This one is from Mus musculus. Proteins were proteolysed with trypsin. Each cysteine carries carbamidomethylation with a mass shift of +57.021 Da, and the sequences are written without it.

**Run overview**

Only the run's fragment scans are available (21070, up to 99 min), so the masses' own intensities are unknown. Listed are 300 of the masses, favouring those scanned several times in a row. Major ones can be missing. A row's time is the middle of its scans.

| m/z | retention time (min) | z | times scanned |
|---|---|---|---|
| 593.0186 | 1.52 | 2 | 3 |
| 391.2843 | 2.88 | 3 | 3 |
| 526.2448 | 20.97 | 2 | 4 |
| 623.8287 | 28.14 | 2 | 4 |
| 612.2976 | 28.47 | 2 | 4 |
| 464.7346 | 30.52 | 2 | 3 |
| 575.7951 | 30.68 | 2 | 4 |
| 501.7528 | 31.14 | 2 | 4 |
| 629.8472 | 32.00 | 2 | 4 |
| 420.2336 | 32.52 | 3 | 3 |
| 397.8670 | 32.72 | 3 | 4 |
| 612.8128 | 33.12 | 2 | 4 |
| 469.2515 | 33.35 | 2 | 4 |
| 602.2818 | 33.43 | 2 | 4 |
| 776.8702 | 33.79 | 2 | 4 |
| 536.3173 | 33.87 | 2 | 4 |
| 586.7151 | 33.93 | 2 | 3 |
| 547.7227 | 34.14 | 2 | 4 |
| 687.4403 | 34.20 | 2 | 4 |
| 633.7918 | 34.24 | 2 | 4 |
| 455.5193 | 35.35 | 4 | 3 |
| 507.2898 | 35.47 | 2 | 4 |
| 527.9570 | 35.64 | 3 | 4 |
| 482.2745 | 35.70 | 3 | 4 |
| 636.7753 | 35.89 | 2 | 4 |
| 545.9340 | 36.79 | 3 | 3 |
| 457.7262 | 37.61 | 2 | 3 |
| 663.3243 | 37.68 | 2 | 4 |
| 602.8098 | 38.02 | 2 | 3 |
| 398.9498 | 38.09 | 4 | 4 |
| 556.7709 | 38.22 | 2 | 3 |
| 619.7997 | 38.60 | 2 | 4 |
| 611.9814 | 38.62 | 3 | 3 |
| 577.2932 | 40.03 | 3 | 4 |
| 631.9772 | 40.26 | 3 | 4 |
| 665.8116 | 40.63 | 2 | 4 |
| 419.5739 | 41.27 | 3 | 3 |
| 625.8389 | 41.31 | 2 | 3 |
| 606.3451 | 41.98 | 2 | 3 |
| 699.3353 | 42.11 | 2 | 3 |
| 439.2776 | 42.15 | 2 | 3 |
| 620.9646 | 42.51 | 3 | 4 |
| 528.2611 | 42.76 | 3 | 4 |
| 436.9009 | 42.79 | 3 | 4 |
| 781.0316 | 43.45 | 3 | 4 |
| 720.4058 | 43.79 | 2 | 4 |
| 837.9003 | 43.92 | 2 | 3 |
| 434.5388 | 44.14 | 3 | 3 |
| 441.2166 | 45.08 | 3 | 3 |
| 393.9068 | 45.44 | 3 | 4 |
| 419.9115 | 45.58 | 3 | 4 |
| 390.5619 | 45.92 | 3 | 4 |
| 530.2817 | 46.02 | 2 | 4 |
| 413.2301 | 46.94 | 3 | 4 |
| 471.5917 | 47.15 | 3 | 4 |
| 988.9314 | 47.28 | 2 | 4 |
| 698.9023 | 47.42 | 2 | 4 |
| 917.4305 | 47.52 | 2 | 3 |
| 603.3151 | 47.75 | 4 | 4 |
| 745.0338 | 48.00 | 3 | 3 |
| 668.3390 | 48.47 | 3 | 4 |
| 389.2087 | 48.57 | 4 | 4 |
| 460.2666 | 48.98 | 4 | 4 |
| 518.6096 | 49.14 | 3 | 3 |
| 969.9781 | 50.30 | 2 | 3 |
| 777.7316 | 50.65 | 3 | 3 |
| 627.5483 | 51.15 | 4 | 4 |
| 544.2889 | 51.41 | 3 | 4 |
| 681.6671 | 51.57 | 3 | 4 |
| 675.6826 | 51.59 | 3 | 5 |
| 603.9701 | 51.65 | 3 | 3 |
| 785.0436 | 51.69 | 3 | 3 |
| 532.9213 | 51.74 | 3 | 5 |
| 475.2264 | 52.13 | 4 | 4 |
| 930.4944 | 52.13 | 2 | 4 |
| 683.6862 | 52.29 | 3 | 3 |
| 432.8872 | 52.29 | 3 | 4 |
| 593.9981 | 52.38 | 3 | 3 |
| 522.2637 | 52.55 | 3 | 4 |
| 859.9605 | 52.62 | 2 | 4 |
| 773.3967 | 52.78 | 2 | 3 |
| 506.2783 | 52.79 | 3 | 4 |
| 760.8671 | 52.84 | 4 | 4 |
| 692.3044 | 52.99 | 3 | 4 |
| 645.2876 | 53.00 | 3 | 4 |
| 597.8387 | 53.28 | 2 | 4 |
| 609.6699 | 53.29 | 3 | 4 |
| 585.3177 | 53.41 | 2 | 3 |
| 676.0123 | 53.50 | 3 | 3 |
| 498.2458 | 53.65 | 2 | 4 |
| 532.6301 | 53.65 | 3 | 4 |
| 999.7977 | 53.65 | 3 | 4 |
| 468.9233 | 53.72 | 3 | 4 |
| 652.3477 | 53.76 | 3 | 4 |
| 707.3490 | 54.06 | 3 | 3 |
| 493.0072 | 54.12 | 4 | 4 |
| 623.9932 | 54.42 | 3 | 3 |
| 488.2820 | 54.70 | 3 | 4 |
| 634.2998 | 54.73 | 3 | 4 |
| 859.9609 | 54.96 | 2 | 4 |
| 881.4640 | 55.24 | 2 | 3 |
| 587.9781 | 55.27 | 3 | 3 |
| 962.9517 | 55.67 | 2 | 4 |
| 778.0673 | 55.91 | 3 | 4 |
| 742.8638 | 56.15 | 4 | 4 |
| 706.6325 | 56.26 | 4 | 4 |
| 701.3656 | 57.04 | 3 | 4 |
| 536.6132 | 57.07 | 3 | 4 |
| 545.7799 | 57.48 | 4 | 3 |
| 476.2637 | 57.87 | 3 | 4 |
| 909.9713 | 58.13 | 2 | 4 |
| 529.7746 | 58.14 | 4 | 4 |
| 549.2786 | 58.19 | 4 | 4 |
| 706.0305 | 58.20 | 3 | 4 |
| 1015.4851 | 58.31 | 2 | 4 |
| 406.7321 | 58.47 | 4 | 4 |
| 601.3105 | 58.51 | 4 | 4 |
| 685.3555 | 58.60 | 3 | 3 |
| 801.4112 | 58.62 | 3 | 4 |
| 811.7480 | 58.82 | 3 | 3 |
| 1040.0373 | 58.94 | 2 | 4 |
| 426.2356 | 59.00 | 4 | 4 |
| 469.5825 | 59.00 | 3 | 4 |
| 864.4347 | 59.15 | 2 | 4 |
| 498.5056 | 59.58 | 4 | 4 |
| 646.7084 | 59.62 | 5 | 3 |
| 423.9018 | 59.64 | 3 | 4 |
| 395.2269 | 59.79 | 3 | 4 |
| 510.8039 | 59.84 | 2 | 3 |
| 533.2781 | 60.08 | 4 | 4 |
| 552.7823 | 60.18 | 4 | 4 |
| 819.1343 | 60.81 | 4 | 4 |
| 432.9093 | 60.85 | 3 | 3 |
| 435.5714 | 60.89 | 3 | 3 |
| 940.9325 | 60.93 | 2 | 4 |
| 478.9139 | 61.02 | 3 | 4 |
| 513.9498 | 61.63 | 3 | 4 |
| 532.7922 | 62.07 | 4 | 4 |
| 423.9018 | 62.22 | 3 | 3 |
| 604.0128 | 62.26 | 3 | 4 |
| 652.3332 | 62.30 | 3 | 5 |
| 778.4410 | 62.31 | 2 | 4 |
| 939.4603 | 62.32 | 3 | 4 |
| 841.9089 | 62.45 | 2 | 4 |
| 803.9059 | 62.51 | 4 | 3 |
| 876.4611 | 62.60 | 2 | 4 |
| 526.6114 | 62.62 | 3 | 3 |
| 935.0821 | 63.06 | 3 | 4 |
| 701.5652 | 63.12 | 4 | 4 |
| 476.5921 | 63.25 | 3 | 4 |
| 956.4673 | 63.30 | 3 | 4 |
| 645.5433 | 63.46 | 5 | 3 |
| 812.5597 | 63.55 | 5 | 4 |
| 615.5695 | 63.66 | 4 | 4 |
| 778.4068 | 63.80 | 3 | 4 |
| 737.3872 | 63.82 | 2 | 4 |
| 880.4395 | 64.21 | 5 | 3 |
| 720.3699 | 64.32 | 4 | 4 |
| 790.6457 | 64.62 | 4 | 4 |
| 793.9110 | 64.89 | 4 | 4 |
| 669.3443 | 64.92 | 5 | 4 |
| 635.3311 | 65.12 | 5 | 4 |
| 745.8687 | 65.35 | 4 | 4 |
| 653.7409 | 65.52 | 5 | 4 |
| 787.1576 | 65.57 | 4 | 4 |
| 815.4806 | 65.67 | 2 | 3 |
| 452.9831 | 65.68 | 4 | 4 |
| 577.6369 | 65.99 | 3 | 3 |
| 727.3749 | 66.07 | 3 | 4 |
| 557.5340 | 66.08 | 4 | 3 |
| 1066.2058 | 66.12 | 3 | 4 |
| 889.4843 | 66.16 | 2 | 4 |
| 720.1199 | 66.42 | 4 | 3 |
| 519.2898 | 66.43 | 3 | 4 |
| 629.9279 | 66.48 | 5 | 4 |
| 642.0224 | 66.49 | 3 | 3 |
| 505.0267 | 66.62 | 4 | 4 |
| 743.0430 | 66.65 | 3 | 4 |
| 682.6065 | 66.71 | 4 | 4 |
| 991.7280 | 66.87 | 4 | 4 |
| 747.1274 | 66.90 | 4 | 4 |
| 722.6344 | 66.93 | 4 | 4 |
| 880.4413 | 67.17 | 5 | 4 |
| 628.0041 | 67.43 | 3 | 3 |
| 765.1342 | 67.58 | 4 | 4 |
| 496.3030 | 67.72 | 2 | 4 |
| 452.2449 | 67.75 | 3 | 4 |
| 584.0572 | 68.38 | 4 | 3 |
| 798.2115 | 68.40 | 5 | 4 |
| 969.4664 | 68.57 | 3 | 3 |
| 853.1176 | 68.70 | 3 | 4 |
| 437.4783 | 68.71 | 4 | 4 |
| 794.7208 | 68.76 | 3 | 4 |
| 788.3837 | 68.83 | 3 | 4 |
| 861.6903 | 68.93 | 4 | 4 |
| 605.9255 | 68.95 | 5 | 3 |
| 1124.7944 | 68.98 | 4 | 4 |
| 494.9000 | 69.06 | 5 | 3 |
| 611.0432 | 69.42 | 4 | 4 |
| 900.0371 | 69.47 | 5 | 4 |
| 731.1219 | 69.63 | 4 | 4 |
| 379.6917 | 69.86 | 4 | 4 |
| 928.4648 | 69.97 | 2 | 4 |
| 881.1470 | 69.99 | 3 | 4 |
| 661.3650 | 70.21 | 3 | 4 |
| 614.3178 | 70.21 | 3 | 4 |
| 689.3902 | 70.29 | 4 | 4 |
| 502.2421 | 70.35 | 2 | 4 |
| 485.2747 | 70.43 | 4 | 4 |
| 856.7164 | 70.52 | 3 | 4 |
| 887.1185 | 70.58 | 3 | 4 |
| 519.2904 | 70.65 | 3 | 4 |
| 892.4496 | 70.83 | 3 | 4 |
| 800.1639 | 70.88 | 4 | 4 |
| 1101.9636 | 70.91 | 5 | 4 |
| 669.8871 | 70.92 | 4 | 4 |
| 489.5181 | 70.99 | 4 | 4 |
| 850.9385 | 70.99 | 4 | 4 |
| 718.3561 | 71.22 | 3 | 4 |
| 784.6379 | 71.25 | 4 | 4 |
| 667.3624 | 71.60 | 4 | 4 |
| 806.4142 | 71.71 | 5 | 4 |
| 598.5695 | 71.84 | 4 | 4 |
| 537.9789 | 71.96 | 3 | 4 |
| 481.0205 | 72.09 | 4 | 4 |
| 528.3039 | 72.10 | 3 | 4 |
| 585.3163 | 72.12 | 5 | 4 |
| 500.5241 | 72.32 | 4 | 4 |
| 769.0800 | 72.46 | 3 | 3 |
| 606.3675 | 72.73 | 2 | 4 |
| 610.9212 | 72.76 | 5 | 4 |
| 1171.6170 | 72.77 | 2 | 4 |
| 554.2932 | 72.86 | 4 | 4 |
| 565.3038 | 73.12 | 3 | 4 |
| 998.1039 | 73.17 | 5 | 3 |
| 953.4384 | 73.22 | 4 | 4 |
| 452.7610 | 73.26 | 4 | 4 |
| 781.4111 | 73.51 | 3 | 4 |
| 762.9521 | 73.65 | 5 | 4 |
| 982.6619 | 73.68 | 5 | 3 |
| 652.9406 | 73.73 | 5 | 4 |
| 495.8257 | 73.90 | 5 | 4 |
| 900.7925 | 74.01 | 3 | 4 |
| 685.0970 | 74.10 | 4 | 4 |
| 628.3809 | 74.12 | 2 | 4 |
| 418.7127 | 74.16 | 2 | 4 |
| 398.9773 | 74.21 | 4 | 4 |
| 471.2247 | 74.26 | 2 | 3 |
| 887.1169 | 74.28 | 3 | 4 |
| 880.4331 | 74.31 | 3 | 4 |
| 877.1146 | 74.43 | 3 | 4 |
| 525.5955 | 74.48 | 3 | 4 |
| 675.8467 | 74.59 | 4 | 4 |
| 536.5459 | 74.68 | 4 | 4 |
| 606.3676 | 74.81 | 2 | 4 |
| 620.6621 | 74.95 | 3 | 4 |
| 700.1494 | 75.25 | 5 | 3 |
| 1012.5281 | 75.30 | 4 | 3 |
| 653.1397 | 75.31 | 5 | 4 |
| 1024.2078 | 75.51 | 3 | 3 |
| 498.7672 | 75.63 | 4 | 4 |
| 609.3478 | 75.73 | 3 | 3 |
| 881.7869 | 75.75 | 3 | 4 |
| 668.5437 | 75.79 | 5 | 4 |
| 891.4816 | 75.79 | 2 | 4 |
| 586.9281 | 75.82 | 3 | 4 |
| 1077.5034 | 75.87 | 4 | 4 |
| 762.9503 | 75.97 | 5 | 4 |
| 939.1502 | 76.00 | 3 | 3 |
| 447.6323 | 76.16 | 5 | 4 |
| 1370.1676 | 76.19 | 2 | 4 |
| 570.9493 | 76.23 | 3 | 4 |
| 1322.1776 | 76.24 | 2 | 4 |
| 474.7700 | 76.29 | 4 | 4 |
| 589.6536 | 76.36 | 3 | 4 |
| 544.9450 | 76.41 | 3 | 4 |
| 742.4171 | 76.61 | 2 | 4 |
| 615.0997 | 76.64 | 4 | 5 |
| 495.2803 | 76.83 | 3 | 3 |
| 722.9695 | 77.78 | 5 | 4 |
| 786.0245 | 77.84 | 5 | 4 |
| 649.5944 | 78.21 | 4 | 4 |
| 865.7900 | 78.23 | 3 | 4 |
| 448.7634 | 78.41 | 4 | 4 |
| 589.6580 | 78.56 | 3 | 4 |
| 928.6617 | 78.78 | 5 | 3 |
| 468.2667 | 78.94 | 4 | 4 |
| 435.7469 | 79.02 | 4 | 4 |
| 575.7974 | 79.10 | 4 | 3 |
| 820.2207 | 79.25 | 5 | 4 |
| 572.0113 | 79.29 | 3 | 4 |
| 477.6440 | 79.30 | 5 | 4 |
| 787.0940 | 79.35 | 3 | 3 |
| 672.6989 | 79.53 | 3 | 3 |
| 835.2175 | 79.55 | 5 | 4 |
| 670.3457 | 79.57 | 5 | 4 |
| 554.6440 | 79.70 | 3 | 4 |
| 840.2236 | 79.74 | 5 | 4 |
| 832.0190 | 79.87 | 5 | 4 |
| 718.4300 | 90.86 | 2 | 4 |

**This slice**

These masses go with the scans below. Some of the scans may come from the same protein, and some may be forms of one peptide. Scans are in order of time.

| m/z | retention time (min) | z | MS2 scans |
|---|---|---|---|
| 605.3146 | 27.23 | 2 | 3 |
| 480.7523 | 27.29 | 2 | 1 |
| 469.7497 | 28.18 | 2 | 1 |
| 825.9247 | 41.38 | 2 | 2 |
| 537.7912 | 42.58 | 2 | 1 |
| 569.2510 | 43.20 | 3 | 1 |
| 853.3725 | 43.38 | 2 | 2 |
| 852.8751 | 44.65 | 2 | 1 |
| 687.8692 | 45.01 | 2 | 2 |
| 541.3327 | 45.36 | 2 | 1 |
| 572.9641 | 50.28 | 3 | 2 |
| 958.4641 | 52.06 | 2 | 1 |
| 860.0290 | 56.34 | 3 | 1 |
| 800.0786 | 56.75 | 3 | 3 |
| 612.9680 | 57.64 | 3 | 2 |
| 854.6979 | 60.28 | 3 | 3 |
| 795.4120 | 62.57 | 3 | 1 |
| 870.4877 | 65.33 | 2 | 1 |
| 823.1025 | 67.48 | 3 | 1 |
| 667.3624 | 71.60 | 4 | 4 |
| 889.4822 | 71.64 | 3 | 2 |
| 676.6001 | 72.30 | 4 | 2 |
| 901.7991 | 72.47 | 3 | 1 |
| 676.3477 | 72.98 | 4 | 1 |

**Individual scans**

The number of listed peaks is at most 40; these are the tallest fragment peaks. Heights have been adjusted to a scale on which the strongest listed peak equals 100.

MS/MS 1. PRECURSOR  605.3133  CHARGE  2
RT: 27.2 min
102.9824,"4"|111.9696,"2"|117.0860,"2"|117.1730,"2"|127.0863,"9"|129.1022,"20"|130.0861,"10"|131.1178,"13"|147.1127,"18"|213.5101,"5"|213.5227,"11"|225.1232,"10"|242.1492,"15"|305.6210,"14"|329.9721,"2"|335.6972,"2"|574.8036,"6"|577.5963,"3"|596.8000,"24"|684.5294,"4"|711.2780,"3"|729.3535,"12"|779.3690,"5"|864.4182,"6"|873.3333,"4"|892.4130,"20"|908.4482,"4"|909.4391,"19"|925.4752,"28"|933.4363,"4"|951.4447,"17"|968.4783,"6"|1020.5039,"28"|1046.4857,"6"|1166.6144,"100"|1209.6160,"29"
Proposed peptide: IQSDREYK[+42.0106]K isolated at M+1, 35% / LQSDREYK[+42.0106]K isolated at M+1, 35%
I/L variants: identical fragment masses.
Ion assignments, assuming the first:
129.1022: y1-18
892.4130: b7
147.1127: y1
242.1492: b2
729.3535: b6
130.0861: y1-17
225.1232: b2-17
864.4182: a7

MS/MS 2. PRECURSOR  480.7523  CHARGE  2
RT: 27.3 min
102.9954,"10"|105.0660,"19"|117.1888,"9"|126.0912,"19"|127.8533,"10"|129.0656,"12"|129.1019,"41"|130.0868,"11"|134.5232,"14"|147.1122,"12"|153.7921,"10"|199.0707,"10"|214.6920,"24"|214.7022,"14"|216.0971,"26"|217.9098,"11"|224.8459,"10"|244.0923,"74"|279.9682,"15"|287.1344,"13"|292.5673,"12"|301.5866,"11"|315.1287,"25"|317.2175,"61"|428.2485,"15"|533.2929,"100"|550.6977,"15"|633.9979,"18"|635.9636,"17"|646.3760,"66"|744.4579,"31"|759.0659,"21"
Proposed peptide: AGDALSEK[+42.0106]K, 99%
Ion assignments:
533.2929: y4
244.0923: b3
646.3760: y5
317.2175: y2
129.1019: y1-18
216.0971: a3
315.1287: b4
126.0912: K(ac)-17 immonium
428.2485: y3-18
287.1344: a4
129.0656: b2
147.1122: y1
130.0868: y1-17

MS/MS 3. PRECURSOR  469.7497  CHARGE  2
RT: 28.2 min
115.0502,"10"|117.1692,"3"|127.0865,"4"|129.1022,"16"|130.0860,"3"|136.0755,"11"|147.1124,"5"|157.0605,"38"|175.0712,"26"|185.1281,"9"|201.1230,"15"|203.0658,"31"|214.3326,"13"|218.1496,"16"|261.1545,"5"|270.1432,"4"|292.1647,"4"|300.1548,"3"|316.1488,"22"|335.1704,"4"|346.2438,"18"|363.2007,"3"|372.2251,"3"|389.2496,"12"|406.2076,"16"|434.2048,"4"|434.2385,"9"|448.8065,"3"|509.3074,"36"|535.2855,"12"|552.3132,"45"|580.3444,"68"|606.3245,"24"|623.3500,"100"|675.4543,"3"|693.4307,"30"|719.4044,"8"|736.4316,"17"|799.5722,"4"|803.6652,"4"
Proposed peptide: SDIAYK[+43.0058]AK, 90%
Ion assignments:
623.3500: y5
552.3132: y4
203.0658: b2
175.0712: a2
606.3245: y5-17
316.1488: b3
736.4316: y6
129.1022: y1-18
218.1496: y2
406.2076: int AYK[+43.0058]
201.1230: y2-17
535.2855: y4-17
389.2496: y3
136.0755: Y immonium
185.1281: int IA
719.4044: y6-17
147.1124: y1
335.1704: int YK[+43.0058]
372.2251: y3-17
300.1548: int DIA
130.0860: y1-17

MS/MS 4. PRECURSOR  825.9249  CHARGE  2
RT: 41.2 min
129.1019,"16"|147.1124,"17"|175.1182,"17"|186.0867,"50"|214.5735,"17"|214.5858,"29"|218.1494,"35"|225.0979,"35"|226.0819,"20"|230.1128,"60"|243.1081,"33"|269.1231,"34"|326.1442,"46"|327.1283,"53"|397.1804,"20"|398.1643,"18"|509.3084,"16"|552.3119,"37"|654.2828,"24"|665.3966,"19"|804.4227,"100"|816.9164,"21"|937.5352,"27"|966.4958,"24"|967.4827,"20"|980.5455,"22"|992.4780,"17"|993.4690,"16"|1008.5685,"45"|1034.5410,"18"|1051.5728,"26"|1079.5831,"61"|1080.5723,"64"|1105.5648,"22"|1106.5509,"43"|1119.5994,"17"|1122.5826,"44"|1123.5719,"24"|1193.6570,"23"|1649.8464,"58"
Proposed peptide: QNTQQASDILYK[+43.0058]AK, 90%
Ion assignments:
327.1283: b3-17
326.1442: b3-18
552.3119: y4
225.0979: b2-18
218.1494: y2
243.1081: b2
1051.5728: y9
654.2828: b6-17
980.5455: y8
816.9164: parent-18^2
226.0819: b2-17
665.3966: y5
1034.5410: y9-17
147.1124: y1
129.1019: y1-18

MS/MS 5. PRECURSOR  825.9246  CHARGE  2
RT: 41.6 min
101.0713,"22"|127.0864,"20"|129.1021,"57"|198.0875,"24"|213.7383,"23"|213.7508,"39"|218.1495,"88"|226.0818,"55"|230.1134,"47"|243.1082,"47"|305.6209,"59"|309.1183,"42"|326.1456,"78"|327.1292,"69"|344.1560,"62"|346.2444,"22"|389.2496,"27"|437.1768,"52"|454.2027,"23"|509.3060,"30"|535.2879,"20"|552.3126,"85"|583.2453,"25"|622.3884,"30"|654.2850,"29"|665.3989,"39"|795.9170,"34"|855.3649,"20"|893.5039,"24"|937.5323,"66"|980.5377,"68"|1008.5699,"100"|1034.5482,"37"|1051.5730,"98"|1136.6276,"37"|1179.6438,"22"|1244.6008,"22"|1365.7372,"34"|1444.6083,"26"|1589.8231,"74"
Same precursor as scan 4 and at about the same time. Recurring here: scan 4's b2, y2, y4, y5, y8 and y9.
Proposed peptide: QNTQQASDILYK[+43.0058]AK, 90%
Ion assignments:
1051.5730: y9
218.1495: y2
552.3126: y4
326.1456: b3-18
327.1292: b3-17
980.5377: y8
344.1560: b3
129.1021: y1-18
226.0818: b2-17
243.1082: b2
230.1134: int TQ
665.3989: y5
1034.5482: y9-17
654.2850: b6-17
389.2496: y3
583.2453: b5-17
893.5039: y7
454.2027: b4-18
101.0713: a1
1179.6438: y10
855.3649: b8-18
535.2879: y4-17

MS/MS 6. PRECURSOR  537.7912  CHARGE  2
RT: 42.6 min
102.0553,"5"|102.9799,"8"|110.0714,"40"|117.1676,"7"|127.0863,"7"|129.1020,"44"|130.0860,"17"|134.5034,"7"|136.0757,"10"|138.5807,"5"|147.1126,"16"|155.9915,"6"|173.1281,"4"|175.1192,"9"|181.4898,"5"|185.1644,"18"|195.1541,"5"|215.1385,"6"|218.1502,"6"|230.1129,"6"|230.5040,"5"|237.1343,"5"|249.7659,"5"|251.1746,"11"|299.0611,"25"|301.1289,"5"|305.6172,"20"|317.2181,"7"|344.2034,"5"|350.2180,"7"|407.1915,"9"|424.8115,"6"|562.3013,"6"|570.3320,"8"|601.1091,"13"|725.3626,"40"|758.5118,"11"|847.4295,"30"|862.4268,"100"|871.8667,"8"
Proposed peptide: LVHYMNVAK, 99%
Ion assignments:
862.4268: y7
129.1020: y1-18
725.3626: y6
110.0714: H immonium
185.1644: a2
130.0860: y1-17
147.1126: y1
136.0757: Y immonium
350.2180: b3
317.2181: y3
562.3013: y5
218.1502: y2
237.1343: int VH
301.1289: int HY

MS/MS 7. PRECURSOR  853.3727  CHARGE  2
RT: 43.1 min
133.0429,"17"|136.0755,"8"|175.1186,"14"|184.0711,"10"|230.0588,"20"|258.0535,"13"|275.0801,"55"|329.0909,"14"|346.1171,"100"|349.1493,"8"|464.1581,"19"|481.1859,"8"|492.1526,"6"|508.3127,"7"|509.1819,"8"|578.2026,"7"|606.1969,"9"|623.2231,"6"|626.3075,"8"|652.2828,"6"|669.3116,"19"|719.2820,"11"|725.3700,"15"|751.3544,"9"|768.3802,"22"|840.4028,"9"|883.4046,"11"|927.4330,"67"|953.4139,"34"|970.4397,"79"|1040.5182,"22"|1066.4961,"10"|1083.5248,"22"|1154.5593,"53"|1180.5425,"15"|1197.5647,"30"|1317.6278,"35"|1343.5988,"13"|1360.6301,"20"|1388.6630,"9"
Proposed peptide: CNAYNISDVCYK[+43.0058]R, 85%
Ion assignments:
346.1171: b3
970.4397: y7
275.0801: b2
953.4139: y7-17
1197.5647: y9
1083.5248: y8
768.3802: y5
1360.6301: y10
669.3116: y4
133.0429: a1
1180.5425: y9-17
175.1186: y1
329.0909: b3-17
1343.5988: y10-17
258.0535: b2-17
719.2820: b6-17
883.4046: y6
1066.4961: y8-17
751.3544: y5-17
606.1969: b5-17
481.1859: a4
509.1819: b4
136.0755: Y immonium
349.1493: int NAY
623.2231: b5
652.2828: y4-17
492.1526: b4-17

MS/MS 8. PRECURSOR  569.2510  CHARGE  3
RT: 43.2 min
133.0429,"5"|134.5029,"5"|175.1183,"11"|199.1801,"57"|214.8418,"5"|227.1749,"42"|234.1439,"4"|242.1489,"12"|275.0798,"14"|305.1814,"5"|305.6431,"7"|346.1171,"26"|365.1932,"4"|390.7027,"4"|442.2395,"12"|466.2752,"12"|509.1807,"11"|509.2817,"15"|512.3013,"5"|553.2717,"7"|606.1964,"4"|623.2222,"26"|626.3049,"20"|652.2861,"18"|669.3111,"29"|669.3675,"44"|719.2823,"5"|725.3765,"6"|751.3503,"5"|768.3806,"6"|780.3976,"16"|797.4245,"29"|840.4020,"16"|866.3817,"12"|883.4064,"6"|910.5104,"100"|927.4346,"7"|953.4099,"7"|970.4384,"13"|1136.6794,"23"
The same neutral mass as scan 7, in a different charge state and at about the same time. Shared peaks include scan 7's b3, b4, b5, y1, y4, y5, y6 and y7.
Proposed peptide: CNAYNISDVCYK[+43.0058]R, 90%
Ion assignments:
669.3111: y4
346.1171: b3
623.2222: b5
652.2861: y4-17
509.2817: y3
275.0798: b2
970.4384: y7
866.3817: y6-17
175.1183: y1
509.1807: b4
953.4099: y7-17
883.4064: y6
768.3806: y5
751.3503: y5-17
133.0429: a1
719.2823: b6-17
606.1964: b5-17

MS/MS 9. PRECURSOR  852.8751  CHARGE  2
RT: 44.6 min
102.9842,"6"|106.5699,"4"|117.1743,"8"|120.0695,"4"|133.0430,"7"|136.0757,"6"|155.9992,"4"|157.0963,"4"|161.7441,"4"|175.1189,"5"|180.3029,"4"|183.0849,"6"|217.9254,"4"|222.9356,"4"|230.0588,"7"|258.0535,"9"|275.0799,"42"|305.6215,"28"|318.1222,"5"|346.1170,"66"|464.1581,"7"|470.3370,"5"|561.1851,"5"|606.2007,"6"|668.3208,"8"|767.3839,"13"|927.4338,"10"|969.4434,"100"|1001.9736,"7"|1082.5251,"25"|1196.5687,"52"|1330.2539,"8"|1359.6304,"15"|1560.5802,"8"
Compared with scan 7, the neutral mass is about 1.00 Da lighter. Recurring here: scan 7's b2, b3 and y1. Moved by the same mass: scan 7's y4 to 668.3208, y5 to 767.3839, y7 to 969.4434, y8 to 1082.5251, y9 to 1196.5687.
Proposed peptide: CNAYNISDVCYK[+42.0106]R, 99%
Ion assignments:
969.4434: y7
346.1170: b3
1196.5687: y9
275.0799: b2
1082.5251: y8
1359.6304: y10
767.3839: y5
258.0535: b2-17
668.3208: y4
133.0430: a1
136.0757: Y immonium
606.2007: b5-17
175.1189: y1
318.1222: a3

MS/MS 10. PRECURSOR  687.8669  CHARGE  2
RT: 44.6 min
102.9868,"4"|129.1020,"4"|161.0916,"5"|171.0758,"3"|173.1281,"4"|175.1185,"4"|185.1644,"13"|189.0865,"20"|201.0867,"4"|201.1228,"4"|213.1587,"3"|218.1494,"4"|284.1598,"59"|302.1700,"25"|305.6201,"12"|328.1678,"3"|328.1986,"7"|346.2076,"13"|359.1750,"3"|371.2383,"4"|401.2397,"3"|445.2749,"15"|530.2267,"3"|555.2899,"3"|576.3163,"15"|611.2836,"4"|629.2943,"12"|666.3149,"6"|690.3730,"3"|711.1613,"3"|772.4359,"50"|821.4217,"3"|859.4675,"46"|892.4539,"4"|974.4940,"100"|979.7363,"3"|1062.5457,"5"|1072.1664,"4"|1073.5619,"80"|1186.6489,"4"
Proposed peptide: TSIVDSPVMVQAK, 99%
Ion assignments:
974.4940: y9
1073.5619: y10
284.1598: b3-18
772.4359: y7
859.4675: y8
302.1700: b3
189.0865: b2
576.3163: y5
445.2749: y4
185.1644: int IV-28
346.2076: y3
328.1986: y3-18
161.0916: a2
129.1020: y1-18
218.1494: y2
1186.6489: y11
201.1228: y2-17
171.0758: b2-18
401.2397: b4
328.1678: int PVM
359.1750: int MVQ
213.1587: int IV

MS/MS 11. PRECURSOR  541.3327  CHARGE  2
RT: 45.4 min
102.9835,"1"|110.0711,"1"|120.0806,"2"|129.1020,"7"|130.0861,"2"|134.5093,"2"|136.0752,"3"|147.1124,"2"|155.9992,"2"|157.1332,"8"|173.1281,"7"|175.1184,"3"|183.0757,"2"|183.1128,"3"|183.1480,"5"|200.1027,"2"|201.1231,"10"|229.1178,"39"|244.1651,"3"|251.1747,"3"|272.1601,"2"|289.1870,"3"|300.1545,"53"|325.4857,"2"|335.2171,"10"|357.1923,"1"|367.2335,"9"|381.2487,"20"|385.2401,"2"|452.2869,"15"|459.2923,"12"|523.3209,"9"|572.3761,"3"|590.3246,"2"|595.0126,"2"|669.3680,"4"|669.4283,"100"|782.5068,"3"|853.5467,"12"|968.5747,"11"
Proposed peptide: IDAIPIK[+42.0106]AAK, 99%
Ion assignments:
669.4283: y6
300.1545: b3
229.1178: b2
381.2487: int PIK[+42.0106]
452.2869: int PIK[+42.0106]A
853.5467: y8
459.2923: y4
968.5747: y9
201.1231: a2
335.2171: y6^2
523.3209: int PIK[+42.0106]AA
129.1020: y1-18
782.5068: y7
572.3761: y5
289.1870: y3
147.1124: y1
272.1601: a3
130.0861: y1-17

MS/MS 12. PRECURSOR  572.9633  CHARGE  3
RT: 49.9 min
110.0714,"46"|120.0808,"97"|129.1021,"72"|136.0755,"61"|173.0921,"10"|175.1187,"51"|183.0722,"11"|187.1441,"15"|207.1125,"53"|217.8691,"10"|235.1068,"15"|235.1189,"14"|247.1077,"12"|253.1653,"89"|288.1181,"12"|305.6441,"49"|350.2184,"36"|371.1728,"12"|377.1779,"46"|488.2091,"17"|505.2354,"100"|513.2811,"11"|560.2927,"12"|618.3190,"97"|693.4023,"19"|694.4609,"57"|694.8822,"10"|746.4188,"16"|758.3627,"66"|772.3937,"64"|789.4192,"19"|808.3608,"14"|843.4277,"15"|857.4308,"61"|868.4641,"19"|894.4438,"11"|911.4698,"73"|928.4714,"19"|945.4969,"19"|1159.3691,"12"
Proposed peptide: LVHYMNVAK[+42.0106]IQSDR isolated at M+1, 45% / LVHYMNVAK[+42.0106]LQSDR isolated at M+1, 45%
I/L variants: identical fragment masses.
Ion assignments, assuming the first:
505.2354: y4
618.3190: y5
758.3627: b6
857.4308: b7
136.0755: Y immonium
175.1187: y1
377.1779: y3
110.0714: H immonium
350.2184: b3
928.4714: b8
488.2091: y4-17
371.1728: b6-17^2
513.2811: b4

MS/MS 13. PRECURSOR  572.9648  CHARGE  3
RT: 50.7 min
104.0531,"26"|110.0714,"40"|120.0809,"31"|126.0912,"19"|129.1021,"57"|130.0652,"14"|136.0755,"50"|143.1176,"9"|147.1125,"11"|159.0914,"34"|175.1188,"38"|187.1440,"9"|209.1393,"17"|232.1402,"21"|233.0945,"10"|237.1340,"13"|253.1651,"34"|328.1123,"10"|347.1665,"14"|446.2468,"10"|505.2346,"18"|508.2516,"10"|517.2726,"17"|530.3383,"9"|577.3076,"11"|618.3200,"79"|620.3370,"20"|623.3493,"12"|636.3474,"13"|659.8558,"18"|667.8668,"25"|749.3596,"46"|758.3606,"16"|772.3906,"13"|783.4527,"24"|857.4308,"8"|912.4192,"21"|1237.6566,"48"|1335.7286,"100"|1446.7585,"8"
Proposed peptide: LVHYMNVAK[+42.0106]IQSDR isolated at M+1, 40% / LVHYMNVAK[+42.0106]LQSDR isolated at M+1, 40%
I/L variants: identical fragment masses.
Ion assignments, assuming the first:
618.3200: y5
136.0755: Y immonium
110.0714: H immonium
175.1188: y1
104.0531: M immonium
126.0912: K(ac)-17 immonium
505.2346: y4
758.3606: b6
143.1176: K(ac) immonium
857.4308: b7

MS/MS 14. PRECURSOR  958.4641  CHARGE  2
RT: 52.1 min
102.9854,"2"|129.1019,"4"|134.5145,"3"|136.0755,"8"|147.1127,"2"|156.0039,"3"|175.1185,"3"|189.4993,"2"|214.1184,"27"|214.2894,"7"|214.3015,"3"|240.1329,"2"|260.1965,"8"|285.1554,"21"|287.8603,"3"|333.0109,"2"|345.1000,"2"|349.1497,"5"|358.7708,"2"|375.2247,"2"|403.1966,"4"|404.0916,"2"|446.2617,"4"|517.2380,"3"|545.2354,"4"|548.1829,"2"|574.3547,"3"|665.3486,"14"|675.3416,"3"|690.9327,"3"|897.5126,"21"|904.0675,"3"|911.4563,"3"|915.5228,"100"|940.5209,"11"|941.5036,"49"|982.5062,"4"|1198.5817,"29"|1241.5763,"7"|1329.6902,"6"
Proposed peptide: VNAYNISENMYK[+42.0106]ADLK isolated at M+1, 50% / VNAYNISEN[+0.9840]MYK[+42.0106]ADLK, 40%
The 1 Da shift has two readings: isotope or deamidation.
Ion assignments, assuming the first:
214.1184: b2
285.1554: b3
136.0755: Y immonium
260.1965: y2
349.1497: int NAY
446.2617: y4
545.2354: b5-17
129.1019: y1-18
675.3416: b6
375.2247: y3
147.1127: y1

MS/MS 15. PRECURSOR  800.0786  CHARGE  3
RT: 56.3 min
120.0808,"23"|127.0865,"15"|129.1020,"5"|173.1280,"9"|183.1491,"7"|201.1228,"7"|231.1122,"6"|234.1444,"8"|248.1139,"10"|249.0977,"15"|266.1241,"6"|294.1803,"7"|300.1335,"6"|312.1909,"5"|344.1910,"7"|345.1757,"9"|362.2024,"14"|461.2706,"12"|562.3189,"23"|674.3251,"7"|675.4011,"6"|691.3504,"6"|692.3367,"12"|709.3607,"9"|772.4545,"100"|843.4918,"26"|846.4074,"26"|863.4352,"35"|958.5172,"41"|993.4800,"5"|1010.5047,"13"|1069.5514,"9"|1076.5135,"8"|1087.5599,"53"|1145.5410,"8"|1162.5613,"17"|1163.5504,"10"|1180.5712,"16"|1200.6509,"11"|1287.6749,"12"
Proposed peptide: QHPDTLK[+43.0058]FTSIEDAPITVQSK, 90%
Ion assignments:
772.4545: y7
1087.5599: y10
958.5172: y9
863.4352: b7
846.4074: b7-17
843.4918: y8
120.0808: F immonium
562.3189: y5
1180.5712: b10-18
249.0977: b2-17
362.2024: y3
1010.5047: b8
461.2706: y4
1287.6749: y12
692.3367: b6
1200.6509: y11
248.1139: b2-18
1069.5514: y10-18
173.1280: int SI-28
345.1757: y3-17
234.1444: y2
344.1910: y3-18
674.3251: b6-18
201.1228: int SI
294.1803: int PIT-18
266.1241: b2
675.4011: y6
129.1020: y1-18
993.4800: b8-17
312.1909: int PIT

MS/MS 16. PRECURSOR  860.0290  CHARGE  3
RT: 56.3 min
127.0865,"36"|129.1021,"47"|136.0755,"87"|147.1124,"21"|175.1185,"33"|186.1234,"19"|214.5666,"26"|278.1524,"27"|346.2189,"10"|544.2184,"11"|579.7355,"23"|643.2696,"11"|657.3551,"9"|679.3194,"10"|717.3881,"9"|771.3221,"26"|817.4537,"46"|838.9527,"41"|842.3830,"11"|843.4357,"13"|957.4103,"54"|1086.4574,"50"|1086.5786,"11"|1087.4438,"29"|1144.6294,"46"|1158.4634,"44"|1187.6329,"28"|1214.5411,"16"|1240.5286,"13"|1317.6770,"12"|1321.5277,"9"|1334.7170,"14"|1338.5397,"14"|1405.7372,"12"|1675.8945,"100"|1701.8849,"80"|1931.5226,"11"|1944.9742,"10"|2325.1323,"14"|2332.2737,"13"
Proposed peptide: NMM[+15.9949]HIQSDNAYK[+42.0106]EDYNTWMK isolated at M+1, 60% / NM[+15.9949]MHIQSDNAYK[+42.0106]EDYNTWMK isolated at M+1, 40%
These differ only in where the modification sits.
Ion assignments, assuming the first:
136.0755: Y immonium
957.4103: y7
1086.4574: y8
129.1021: y1-18
1158.4634: b10
278.1524: y2
771.3221: b6
579.7355: b10^2
147.1124: y1
643.2696: b5
544.2184: b9^2
842.3830: y6
679.3194: y5
1321.5277: b11

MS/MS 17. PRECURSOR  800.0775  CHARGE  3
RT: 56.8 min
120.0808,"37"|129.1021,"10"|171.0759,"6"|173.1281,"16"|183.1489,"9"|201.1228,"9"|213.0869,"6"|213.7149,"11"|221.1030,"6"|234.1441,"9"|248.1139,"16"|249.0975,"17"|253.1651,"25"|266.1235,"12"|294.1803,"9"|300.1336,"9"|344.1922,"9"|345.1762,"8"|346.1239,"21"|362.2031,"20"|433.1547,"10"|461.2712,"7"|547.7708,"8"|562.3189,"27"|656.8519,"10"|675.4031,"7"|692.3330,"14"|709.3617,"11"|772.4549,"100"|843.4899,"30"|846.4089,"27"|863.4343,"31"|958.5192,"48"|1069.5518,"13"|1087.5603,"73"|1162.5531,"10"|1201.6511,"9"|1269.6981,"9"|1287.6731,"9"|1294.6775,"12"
The same precursor as scan 15 and at about the same time. The peaks in common include that scan's y4, y5, y6, y7, y8, y9, y10 and y12.
Proposed peptide: QHPDTLK[+43.0058]FTSIEDAPITVQSK, 90%
Ion assignments:
772.4549: y7
1087.5603: y10
958.5192: y9
120.0808: F immonium
863.4343: b7
843.4899: y8
846.4089: b7-17
562.3189: y5
362.2031: y3
249.0975: b2-17
173.1281: int SI-28
248.1139: b2-18
692.3330: b6
1069.5518: y10-18
266.1235: b2
129.1021: y1-18
344.1922: y3-18
1287.6731: y12
234.1441: y2
201.1228: int SI
345.1762: y3-17
547.7708: b9-17^2
461.2712: y4
675.4031: y6
213.0869: int PD

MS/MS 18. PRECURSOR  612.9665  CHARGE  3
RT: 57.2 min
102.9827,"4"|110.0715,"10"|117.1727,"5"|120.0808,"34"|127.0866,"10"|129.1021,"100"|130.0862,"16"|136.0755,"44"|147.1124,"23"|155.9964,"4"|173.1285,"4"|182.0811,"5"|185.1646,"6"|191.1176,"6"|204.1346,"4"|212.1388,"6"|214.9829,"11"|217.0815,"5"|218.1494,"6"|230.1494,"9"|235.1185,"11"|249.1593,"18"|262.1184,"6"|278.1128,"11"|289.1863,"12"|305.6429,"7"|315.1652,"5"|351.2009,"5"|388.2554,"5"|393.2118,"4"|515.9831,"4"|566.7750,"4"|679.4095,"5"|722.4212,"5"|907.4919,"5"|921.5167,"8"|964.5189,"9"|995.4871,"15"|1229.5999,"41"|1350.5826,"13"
Proposed peptide: TKYNTPHDMFDVVAAK, 99%
Ion assignments:
129.1021: y1-18
136.0755: Y immonium
1229.5999: y11
120.0808: F immonium
147.1124: y1
130.0862: y1-17
995.4871: y9
1350.5826: b11
289.1863: y3
235.1185: int PH
278.1128: int YN
110.0715: H immonium
230.1494: b2
218.1494: y2
212.1388: b2-18
388.2554: y4
566.7750: y10^2
393.2118: b3

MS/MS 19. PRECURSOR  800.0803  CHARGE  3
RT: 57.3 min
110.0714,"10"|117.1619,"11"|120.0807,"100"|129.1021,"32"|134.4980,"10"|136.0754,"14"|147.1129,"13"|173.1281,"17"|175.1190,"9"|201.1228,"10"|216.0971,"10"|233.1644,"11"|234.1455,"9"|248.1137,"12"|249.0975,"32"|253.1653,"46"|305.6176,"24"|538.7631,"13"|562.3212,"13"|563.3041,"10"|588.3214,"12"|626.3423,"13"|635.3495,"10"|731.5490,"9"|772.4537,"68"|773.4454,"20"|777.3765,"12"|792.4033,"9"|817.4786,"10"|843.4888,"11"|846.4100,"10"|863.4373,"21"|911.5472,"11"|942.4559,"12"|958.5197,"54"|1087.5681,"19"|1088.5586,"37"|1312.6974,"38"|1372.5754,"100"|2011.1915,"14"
Proposed peptide: QHPDTLK[+42.0106]FTSIEDAPITVQSK isolated at M+1, 90%
Ion assignments:
120.0807: F immonium
772.4537: y7
958.5197: y9
249.0975: b2-17
129.1021: y1-18
1087.5681: y10
562.3212: y5
147.1129: y1
248.1137: b2-18
843.4888: y8
635.3495: y12-18^2
110.0714: H immonium
234.1455: y2

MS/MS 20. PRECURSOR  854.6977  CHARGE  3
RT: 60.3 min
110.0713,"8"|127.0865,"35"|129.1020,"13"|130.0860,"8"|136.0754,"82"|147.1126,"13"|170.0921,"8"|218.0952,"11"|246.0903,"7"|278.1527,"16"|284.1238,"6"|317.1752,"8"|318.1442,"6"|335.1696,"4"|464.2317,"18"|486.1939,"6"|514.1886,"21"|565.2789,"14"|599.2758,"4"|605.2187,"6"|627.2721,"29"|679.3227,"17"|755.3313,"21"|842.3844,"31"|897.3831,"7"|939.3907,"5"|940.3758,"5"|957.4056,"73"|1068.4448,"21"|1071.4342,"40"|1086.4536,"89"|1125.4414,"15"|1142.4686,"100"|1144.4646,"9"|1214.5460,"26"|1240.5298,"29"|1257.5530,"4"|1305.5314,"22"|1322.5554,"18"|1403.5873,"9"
Proposed peptide: NMMHIQSDNAYK[+42.0106]EDYNTWMK isolated at M+1, 99%
Ion assignments:
1142.4686: b10
1086.4536: y8
136.0754: Y immonium
1071.4342: b9
842.3844: y6
627.2721: b5
1305.5314: b11
1068.4448: y8-18
514.1886: b4
755.3313: b6
464.2317: y3
679.3227: y5
278.1527: y2
1125.4414: b10-17
565.2789: y4
129.1020: y1-18
147.1126: y1
218.0952: a2
110.0713: H immonium
130.0860: y1-17
246.0903: b2
486.1939: a4
599.2758: a5

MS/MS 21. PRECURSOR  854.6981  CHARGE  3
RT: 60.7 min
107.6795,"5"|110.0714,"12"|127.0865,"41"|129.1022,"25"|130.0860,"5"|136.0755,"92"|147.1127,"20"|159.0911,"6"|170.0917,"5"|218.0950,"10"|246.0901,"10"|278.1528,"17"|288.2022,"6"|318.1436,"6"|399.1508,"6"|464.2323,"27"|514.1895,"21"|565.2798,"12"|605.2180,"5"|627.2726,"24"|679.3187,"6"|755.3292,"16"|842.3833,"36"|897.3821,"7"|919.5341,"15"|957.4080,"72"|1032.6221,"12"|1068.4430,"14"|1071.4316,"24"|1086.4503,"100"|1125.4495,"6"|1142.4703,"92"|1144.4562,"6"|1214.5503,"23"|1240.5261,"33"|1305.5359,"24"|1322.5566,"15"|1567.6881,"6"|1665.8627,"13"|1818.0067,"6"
Proposed peptide: NMMHIQSDNAYK[+42.0106]EDYNTWMK isolated at M+1, 99%
Ion assignments:
1086.4503: y8
1142.4703: b10
136.0755: Y immonium
842.3833: y6
464.2323: y3
129.1022: y1-18
1305.5359: b11
1071.4316: b9
627.2726: b5
514.1895: b4
147.1127: y1
278.1528: y2
755.3292: b6
1068.4430: y8-18
565.2798: y4
110.0714: H immonium
246.0901: b2
218.0950: a2
159.0911: W immonium
1125.4495: b10-17
679.3187: y5
130.0860: y1-17

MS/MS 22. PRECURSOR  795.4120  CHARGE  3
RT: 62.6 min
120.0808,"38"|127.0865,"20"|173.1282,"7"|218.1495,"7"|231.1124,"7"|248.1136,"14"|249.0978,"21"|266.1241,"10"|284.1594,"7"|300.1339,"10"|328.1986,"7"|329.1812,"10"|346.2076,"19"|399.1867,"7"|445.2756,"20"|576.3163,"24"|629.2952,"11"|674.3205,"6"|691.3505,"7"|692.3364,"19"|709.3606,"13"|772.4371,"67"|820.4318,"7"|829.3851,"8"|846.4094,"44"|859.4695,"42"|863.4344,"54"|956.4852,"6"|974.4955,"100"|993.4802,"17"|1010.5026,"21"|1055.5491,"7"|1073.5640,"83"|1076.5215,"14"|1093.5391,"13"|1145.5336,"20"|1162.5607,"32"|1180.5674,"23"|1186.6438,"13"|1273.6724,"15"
Relative to scan 10, this peptide measures about 1009.49 Da heavier. The peaks in common include scan 10's y3, y4, y5, y7, y8, y9, y10 and y11.
Proposed peptide: QHPDTLK[+43.0058]FTSIVDSPVMVQAK, 90%
Ion assignments:
974.4955: y9
1073.5640: y10
772.4371: y7
863.4344: b7
846.4094: b7-17
859.4695: y8
120.0808: F immonium
576.3163: y5
1180.5674: b10-18
249.0978: b2-17
1010.5026: b8
445.2756: y4
692.3364: b6
346.2076: y3
993.4802: b8-17
1273.6724: y12
248.1136: b2-18
1093.5391: b9-18
1186.6438: y11
266.1241: b2
329.1812: y3-17
218.1495: y2
1055.5491: y10-18
328.1986: y3-18
399.1867: int VDSP
284.1594: int SPV
674.3205: b6-18
956.4852: y9-18

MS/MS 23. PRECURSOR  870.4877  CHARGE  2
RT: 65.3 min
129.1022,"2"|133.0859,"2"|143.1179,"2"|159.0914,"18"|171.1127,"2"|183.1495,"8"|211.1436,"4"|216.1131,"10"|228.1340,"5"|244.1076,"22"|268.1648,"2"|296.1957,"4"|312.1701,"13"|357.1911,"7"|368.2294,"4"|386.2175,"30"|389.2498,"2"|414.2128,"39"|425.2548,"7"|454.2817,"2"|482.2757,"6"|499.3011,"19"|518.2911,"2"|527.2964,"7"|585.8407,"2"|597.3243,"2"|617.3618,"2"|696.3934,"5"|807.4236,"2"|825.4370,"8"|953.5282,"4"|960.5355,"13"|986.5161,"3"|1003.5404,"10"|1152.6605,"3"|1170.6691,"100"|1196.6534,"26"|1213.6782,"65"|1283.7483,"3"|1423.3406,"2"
Proposed peptide: GIGWIPIGSLDQEKVK, 80%
Ion assignments:
1213.6782: y11
414.2128: b4
386.2175: a4
1196.6534: y11-17
499.3011: a5
159.0914: W immonium
1003.5404: y9
527.2964: b5
357.1911: int IGW
228.1340: b3
986.5161: y9-17
143.1179: a2
129.1022: y1-18
171.1127: b2
268.1648: int PIG

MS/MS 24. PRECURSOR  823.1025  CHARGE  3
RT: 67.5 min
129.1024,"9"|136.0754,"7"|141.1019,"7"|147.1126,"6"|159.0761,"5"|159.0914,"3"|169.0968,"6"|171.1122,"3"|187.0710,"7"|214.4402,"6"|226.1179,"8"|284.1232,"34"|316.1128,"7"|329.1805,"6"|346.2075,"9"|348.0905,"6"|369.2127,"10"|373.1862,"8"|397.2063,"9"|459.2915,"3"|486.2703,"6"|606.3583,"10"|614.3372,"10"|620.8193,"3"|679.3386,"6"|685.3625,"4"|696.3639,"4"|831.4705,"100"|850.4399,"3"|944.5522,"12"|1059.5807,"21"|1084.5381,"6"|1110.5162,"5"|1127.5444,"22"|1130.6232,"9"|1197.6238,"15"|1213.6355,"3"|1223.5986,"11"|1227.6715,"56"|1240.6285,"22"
Proposed peptide: GEEILHK[+43.0058]YNLPADLPQFIQAK, 90%
Ion assignments:
831.4705: y7
1227.6715: y11
284.1232: int PAD
1127.5444: b9
1240.6285: b10
1059.5807: y9
944.5522: y8
1223.5986: b10-17
614.3372: y11^2
606.3583: y5
397.2063: int LPAD
346.2075: y3
129.1024: y1-18
1130.6232: y10
373.1862: int PQF
226.1179: int PQ
141.1019: int PA-28
187.0710: b2
316.1128: b3
136.0754: Y immonium
679.3386: b6
486.2703: int LPQF
169.0968: int PA
329.1805: y3-17
147.1126: y1
159.0761: a2
1110.5162: b9-17
685.3625: int PQFIQA
850.4399: b7
459.2915: y4
620.8193: b10^2

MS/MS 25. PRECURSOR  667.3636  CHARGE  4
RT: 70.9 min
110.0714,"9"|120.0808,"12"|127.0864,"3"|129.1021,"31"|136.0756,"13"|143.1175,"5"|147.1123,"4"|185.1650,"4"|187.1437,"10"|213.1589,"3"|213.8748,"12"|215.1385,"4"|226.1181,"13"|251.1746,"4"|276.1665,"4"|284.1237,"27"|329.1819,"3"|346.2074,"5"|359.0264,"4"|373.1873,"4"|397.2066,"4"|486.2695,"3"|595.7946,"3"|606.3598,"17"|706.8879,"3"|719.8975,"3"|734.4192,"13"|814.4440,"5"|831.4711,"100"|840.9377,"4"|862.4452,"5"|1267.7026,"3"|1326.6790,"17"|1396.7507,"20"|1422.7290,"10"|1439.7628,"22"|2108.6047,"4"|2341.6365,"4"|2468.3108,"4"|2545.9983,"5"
Proposed peptide: AKGEEILHK[+42.0106]YN[+0.9840]LPADLPQFIQAK, 30% / AK[+42.0106]GEEILHKYNLPADLPQFIQAK isolated at M+1, 30% / AKGEEILHK[+42.0106]YNLPADLPQFIQAK isolated at M+1, 25%
Ion assignments, assuming the first:
831.4711: y7
129.1021: y1-18
284.1237: int PAD
1439.7628: b12
606.3598: y5
1326.6790: b11
226.1181: int PQ
734.4192: y6
136.0756: Y immonium
120.0808: b3-18^2
1422.7290: b12-17
110.0714: H immonium
346.2074: y3
143.1175: K(ac) immonium
814.4440: y7-17
373.1873: int PQF
397.2066: int N[+0.9840]LPA
147.1123: y1
486.2695: int LPQF
329.1819: y3-17

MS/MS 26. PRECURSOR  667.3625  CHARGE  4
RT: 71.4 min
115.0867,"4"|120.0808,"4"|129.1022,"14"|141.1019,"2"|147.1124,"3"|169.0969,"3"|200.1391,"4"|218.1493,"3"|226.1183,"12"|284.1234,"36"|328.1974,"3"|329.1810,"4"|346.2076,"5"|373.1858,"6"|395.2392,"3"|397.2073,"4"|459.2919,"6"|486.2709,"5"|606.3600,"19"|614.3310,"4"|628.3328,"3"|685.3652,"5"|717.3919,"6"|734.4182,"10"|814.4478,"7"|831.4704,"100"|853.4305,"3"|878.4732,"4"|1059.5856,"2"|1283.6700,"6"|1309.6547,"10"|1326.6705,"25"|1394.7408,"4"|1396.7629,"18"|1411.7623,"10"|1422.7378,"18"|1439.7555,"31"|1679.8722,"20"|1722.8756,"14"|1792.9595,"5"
Compared with scan 24, the neutral mass is about 199.14 Da heavier. The peaks in common include that scan's y1, y3, y4, y5, y7 and y9. Shifted by that mass: scan 24's b6 to 878.4732 (b8 here), b9 to 1326.6705 (b11 here), b10 to 1439.7555 (b12 here).
Proposed peptide: AKGEEILHK[+43.0058]YNLPADLPQFIQAK, 85%
Ion assignments:
831.4704: y7
284.1234: int PAD
1439.7555: b12
1326.6705: b11
606.3600: y5
1422.7378: b12-17
1722.8756: b15
129.1022: y1-18
226.1183: int PQ
734.4182: y6
1411.7623: a12
1309.6547: b11-17
814.4478: y7-17
459.2919: y4
373.1858: int PQF
717.3919: y6-17
685.3652: int PQFIQA
346.2076: y3
486.2709: int LPQF
397.2073: int LPAD
329.1810: y3-17
120.0808: b3-18^2
614.3310: int PQFIQ
200.1391: b2
878.4732: b8
218.1493: y2
853.4305: b15-17^2
147.1124: y1
628.3328: b6
169.0969: int PA
328.1974: y3-18
141.1019: int PA-28
1059.5856: y9

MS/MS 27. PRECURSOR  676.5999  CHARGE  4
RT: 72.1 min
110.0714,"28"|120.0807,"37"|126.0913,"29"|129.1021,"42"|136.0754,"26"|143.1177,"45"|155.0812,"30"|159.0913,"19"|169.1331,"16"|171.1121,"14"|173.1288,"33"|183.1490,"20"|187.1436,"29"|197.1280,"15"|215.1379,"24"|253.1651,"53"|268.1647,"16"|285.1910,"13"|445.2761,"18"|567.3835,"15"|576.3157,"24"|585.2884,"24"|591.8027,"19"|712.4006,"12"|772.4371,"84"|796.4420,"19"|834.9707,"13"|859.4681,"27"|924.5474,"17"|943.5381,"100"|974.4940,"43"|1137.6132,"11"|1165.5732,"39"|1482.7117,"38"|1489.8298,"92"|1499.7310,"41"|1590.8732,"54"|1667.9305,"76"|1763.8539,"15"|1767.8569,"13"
Proposed peptide: YRQHPDTLK[+43.0058]FTSIVDSPVMVQAK, 40%
Ion assignments:
772.4371: y7
974.4940: y9
129.1021: y1-18
1499.7310: b12-18
1165.5732: b9-17
120.0807: F immonium
110.0714: H immonium
859.4681: y8
136.0754: Y immonium
576.3157: y5
585.2884: b4
591.8027: b9^2
445.2761: y4

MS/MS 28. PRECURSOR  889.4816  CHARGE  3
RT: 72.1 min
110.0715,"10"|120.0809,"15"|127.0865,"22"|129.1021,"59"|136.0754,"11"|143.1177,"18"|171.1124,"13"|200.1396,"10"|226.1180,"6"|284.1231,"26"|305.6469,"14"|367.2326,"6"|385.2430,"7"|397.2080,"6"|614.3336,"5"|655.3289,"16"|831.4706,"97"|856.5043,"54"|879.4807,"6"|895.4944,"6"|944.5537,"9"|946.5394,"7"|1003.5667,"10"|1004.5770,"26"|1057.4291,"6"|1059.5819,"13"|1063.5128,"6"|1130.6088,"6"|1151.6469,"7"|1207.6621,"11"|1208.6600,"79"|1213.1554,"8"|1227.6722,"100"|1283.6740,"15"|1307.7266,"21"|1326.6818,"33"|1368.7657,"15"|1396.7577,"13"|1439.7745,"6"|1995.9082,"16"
Proposed peptide: AKGEEILHK[+43.0058]YNLPADLPQFIQAK, 15% / AK[+43.0058]GEEILHKYNLPADLPQFIQAK, 15%
These differ only in where the modification sits.
Ion assignments, assuming the first:
1227.6722: y11
831.4706: y7
129.1021: y1-18
1326.6818: b11
284.1231: int PAD
655.3289: b11-17^2
120.0809: b3-18^2
1059.5819: y9
136.0754: Y immonium
110.0715: H immonium
200.1396: b2
944.5537: y8
397.2080: int LPAD
226.1180: int PQ
1130.6088: y10
1439.7745: b12
614.3336: y11^2

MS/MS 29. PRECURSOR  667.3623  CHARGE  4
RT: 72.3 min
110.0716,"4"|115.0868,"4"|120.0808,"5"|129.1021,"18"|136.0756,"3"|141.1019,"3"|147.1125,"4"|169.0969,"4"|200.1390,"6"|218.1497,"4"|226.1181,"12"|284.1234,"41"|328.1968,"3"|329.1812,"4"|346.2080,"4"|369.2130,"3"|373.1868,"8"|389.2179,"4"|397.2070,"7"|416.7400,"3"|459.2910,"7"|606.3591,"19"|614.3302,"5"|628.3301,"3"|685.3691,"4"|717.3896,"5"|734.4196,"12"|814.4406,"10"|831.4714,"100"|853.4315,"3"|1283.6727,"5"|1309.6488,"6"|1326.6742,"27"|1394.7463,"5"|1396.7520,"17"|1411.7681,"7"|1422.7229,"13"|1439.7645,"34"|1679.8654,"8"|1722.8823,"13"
Same precursor as scan 26. Recurring here: scan 26's b15, y1, y2, y3, y4, y5, y6 and y7.
Proposed peptide: AKGEEILHK[+43.0058]YNLPADLPQFIQAK, 75% / AK[+43.0058]GEEILHKYNLPADLPQFIQAK, 5%
These differ only in where the modification sits.
Ion assignments, assuming the first:
831.4714: y7
284.1234: int PAD
1439.7645: b12
1326.6742: b11
606.3591: y5
129.1021: y1-18
1422.7229: b12-17
1722.8823: b15
734.4196: y6
226.1181: int PQ
814.4406: y7-17
373.1868: int PQF
459.2910: y4
397.2070: int LPAD
1411.7681: a12
1309.6488: b11-17
200.1390: b2
120.0808: b3-18^2
614.3302: int PQFIQ
717.3896: y6-17
110.0716: H immonium
346.2080: y3
147.1125: y1
169.0969: int PA
218.1497: y2
389.2179: int QFI
329.1812: y3-17
685.3691: int PQFIQA
628.3301: b6
328.1968: y3-18
853.4315: b15-17^2
136.0756: Y immonium
141.1019: int PA-28

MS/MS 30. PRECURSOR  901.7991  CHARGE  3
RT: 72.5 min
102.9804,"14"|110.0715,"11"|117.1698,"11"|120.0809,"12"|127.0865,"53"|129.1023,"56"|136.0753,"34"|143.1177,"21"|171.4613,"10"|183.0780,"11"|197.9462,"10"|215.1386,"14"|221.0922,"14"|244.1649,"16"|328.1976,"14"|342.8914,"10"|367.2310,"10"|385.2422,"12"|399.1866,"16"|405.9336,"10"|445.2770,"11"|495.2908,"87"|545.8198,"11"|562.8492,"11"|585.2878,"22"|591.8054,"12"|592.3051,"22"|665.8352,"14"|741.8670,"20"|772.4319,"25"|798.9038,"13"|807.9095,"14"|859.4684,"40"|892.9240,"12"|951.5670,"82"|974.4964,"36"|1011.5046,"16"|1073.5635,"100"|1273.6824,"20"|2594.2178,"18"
Proposed peptide: YRQHPDTLK[+42.0106]FTSIVDSPVMVQAK isolated at M+1, 90%
Ion assignments:
1073.5635: y10
129.1023: y1-18
859.4684: y8
974.4964: y9
136.0753: Y immonium
772.4319: y7
585.2878: b4
143.1177: K(ac) immonium
1273.6824: y12
399.1866: b6^2
1011.5046: b8
328.1976: y3-18
120.0809: F immonium
385.2422: int TLK[+42.0106]
445.2770: y4
110.0715: H immonium
367.2310: int TLK[+42.0106]-18

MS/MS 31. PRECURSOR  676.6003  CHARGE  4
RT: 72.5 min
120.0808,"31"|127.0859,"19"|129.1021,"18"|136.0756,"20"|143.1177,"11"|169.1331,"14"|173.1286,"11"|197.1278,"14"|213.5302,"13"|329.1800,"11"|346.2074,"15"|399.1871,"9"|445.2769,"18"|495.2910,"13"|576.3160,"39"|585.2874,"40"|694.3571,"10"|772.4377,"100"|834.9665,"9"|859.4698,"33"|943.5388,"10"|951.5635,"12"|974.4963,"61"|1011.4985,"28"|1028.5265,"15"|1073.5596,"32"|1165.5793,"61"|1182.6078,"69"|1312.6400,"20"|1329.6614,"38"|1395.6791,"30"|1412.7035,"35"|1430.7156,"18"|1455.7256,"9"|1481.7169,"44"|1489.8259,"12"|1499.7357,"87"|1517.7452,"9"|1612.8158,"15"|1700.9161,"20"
Relative to scan 22, the neutral mass is about 319.16 Da heavier. Shared peaks include scan 22's y3, y4, y5, y7, y8, y9 and y10. Moved by the same mass: that scan's b2 to 585.2874 (b4 here), b6 to 1011.4985 (b8 here), b7 to 1182.6078 (b9 here), b8 to 1329.6614 (b10 here).
Proposed peptide: YRQHPDTLK[+43.0058]FTSIVDSPVMVQAK, 90%
Ion assignments:
772.4377: y7
1499.7357: b12-18
1182.6078: b9
1165.5793: b9-17
974.4963: y9
585.2874: b4
576.3160: y5
1329.6614: b10
1412.7035: b11-18
859.4698: y8
1073.5596: y10
120.0808: F immonium
1011.4985: b8
136.0756: Y immonium
1312.6400: b10-17
445.2769: y4
129.1021: y1-18
1430.7156: b11
1612.8158: b13-18
346.2074: y3
169.1331: int PV-28
197.1278: int PV
329.1800: y3-17
399.1871: b6^2
1517.7452: b12

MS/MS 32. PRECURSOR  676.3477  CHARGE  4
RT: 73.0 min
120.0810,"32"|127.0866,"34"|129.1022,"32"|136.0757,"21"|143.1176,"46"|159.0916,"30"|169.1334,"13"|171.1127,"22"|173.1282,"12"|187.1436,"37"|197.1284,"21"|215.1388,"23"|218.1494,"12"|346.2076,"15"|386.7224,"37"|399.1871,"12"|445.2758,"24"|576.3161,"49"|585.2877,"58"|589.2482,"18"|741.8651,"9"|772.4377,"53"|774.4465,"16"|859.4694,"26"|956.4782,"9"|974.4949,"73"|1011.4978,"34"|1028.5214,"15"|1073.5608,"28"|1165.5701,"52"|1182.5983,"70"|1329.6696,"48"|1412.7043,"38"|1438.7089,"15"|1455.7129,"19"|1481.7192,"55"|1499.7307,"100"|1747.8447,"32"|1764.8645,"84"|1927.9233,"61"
Relative to scan 31, the neutral mass is about 1.01 Da lighter. Shared peaks include scan 31's b8, y3, y4, y5, y7, y8, y9 and y10.
Proposed peptide: YRQHPDTLK[+42.0106]FTSIVDSPVMVQAK, 90%
Ion assignments:
1499.7307: b12-17
974.4949: y9
585.2877: b4
772.4377: y7
576.3161: y5
143.1176: K(ac) immonium
1412.7043: b11-17
386.7224: y7^2
187.1436: int TL-28
1011.4978: b8
120.0810: F immonium
129.1022: y1-18
1073.5608: y10
859.4694: y8
445.2758: y4
215.1388: int TL
197.1284: int PV
136.0757: Y immonium
346.2076: y3
169.1334: int PV-28
218.1494: y2
399.1871: b6^2
956.4782: y9-18

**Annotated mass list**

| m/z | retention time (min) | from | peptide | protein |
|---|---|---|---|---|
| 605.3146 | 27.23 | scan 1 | IQSDREYK[+42.0106]K isolated at M+1 (only a guess) | Neb, if the peptide is right |
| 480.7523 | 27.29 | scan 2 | AGDALSEK[+42.0106]K | Neb |
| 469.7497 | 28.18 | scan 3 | SDIAYK[+43.0058]AK | Neb |
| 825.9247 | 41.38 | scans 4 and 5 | QNTQQASDILYK[+43.0058]AK | Neb |
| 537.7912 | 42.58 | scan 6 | LVHYMNVAK | Neb |
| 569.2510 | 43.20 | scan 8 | CNAYNISDVCYK[+43.0058]R | Neb |
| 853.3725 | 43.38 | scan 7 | CNAYNISDVCYK[+43.0058]R | Neb |
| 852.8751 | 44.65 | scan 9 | CNAYNISDVCYK[+42.0106]R | Neb |
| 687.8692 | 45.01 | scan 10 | TSIVDSPVMVQAK | Neb |
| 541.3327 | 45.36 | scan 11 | IDAIPIK[+42.0106]AAK | Neb |
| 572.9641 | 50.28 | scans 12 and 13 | LVHYMNVAK[+42.0106]IQSDR isolated at M+1 (I or L uncertain) | Neb |
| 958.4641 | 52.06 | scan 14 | VNAYNISENMYK[+42.0106]ADLK isolated at M+1 (uncertain) | Neb |
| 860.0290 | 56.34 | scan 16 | NMM[+15.9949]HIQSDNAYK[+42.0106]EDYNTWMK isolated at M+1 (site uncertain) | Neb |
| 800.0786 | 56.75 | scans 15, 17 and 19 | QHPDTLK[+43.0058]FTSIEDAPITVQSK | Neb |
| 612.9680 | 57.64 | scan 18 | TKYNTPHDMFDVVAAK | Neb |
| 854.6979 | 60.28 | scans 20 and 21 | NMMHIQSDNAYK[+42.0106]EDYNTWMK isolated at M+1 | Neb |
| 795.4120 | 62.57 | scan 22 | QHPDTLK[+43.0058]FTSIVDSPVMVQAK | Neb |
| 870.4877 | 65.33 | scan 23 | GIGWIPIGSLDQEKVK (uncertain) | Neb, if the peptide is right |
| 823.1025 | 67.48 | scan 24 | GEEILHK[+43.0058]YNLPADLPQFIQAK | Neb |
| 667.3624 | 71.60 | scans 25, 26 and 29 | AKGEEILHK[+43.0058]YNLPADLPQFIQAK | Neb |
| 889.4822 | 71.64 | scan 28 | AKGEEILHK[+43.0058]YNLPADLPQFIQAK (only a guess) | Neb, if the peptide is right |
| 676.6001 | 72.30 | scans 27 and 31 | YRQHPDTLK[+43.0058]FTSIVDSPVMVQAK | Neb |
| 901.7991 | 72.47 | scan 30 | YRQHPDTLK[+42.0106]FTSIVDSPVMVQAK isolated at M+1 | Neb |
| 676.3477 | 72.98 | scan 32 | YRQHPDTLK[+42.0106]FTSIVDSPVMVQAK | Neb |

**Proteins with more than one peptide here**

- Scans 2, 3, 4, 5, 6, 7, 8, 9, 10, 11, 12, 14, 15, 16, 17, 18, 19, 20, 21, 22, 24, 25, 26, 30, 31 and 32: 16 peptides of Nebulin (Neb, A0A571BF58). These scans cover residues 981-1001, 1008-1052, 1063-1072, 1106-1119, 1130-1145, 1177-1196, 1214-1259 and 1281-1293 of its 7523 residues. Scans 1, 13, 23, 27, 28 and 29 may belong here too.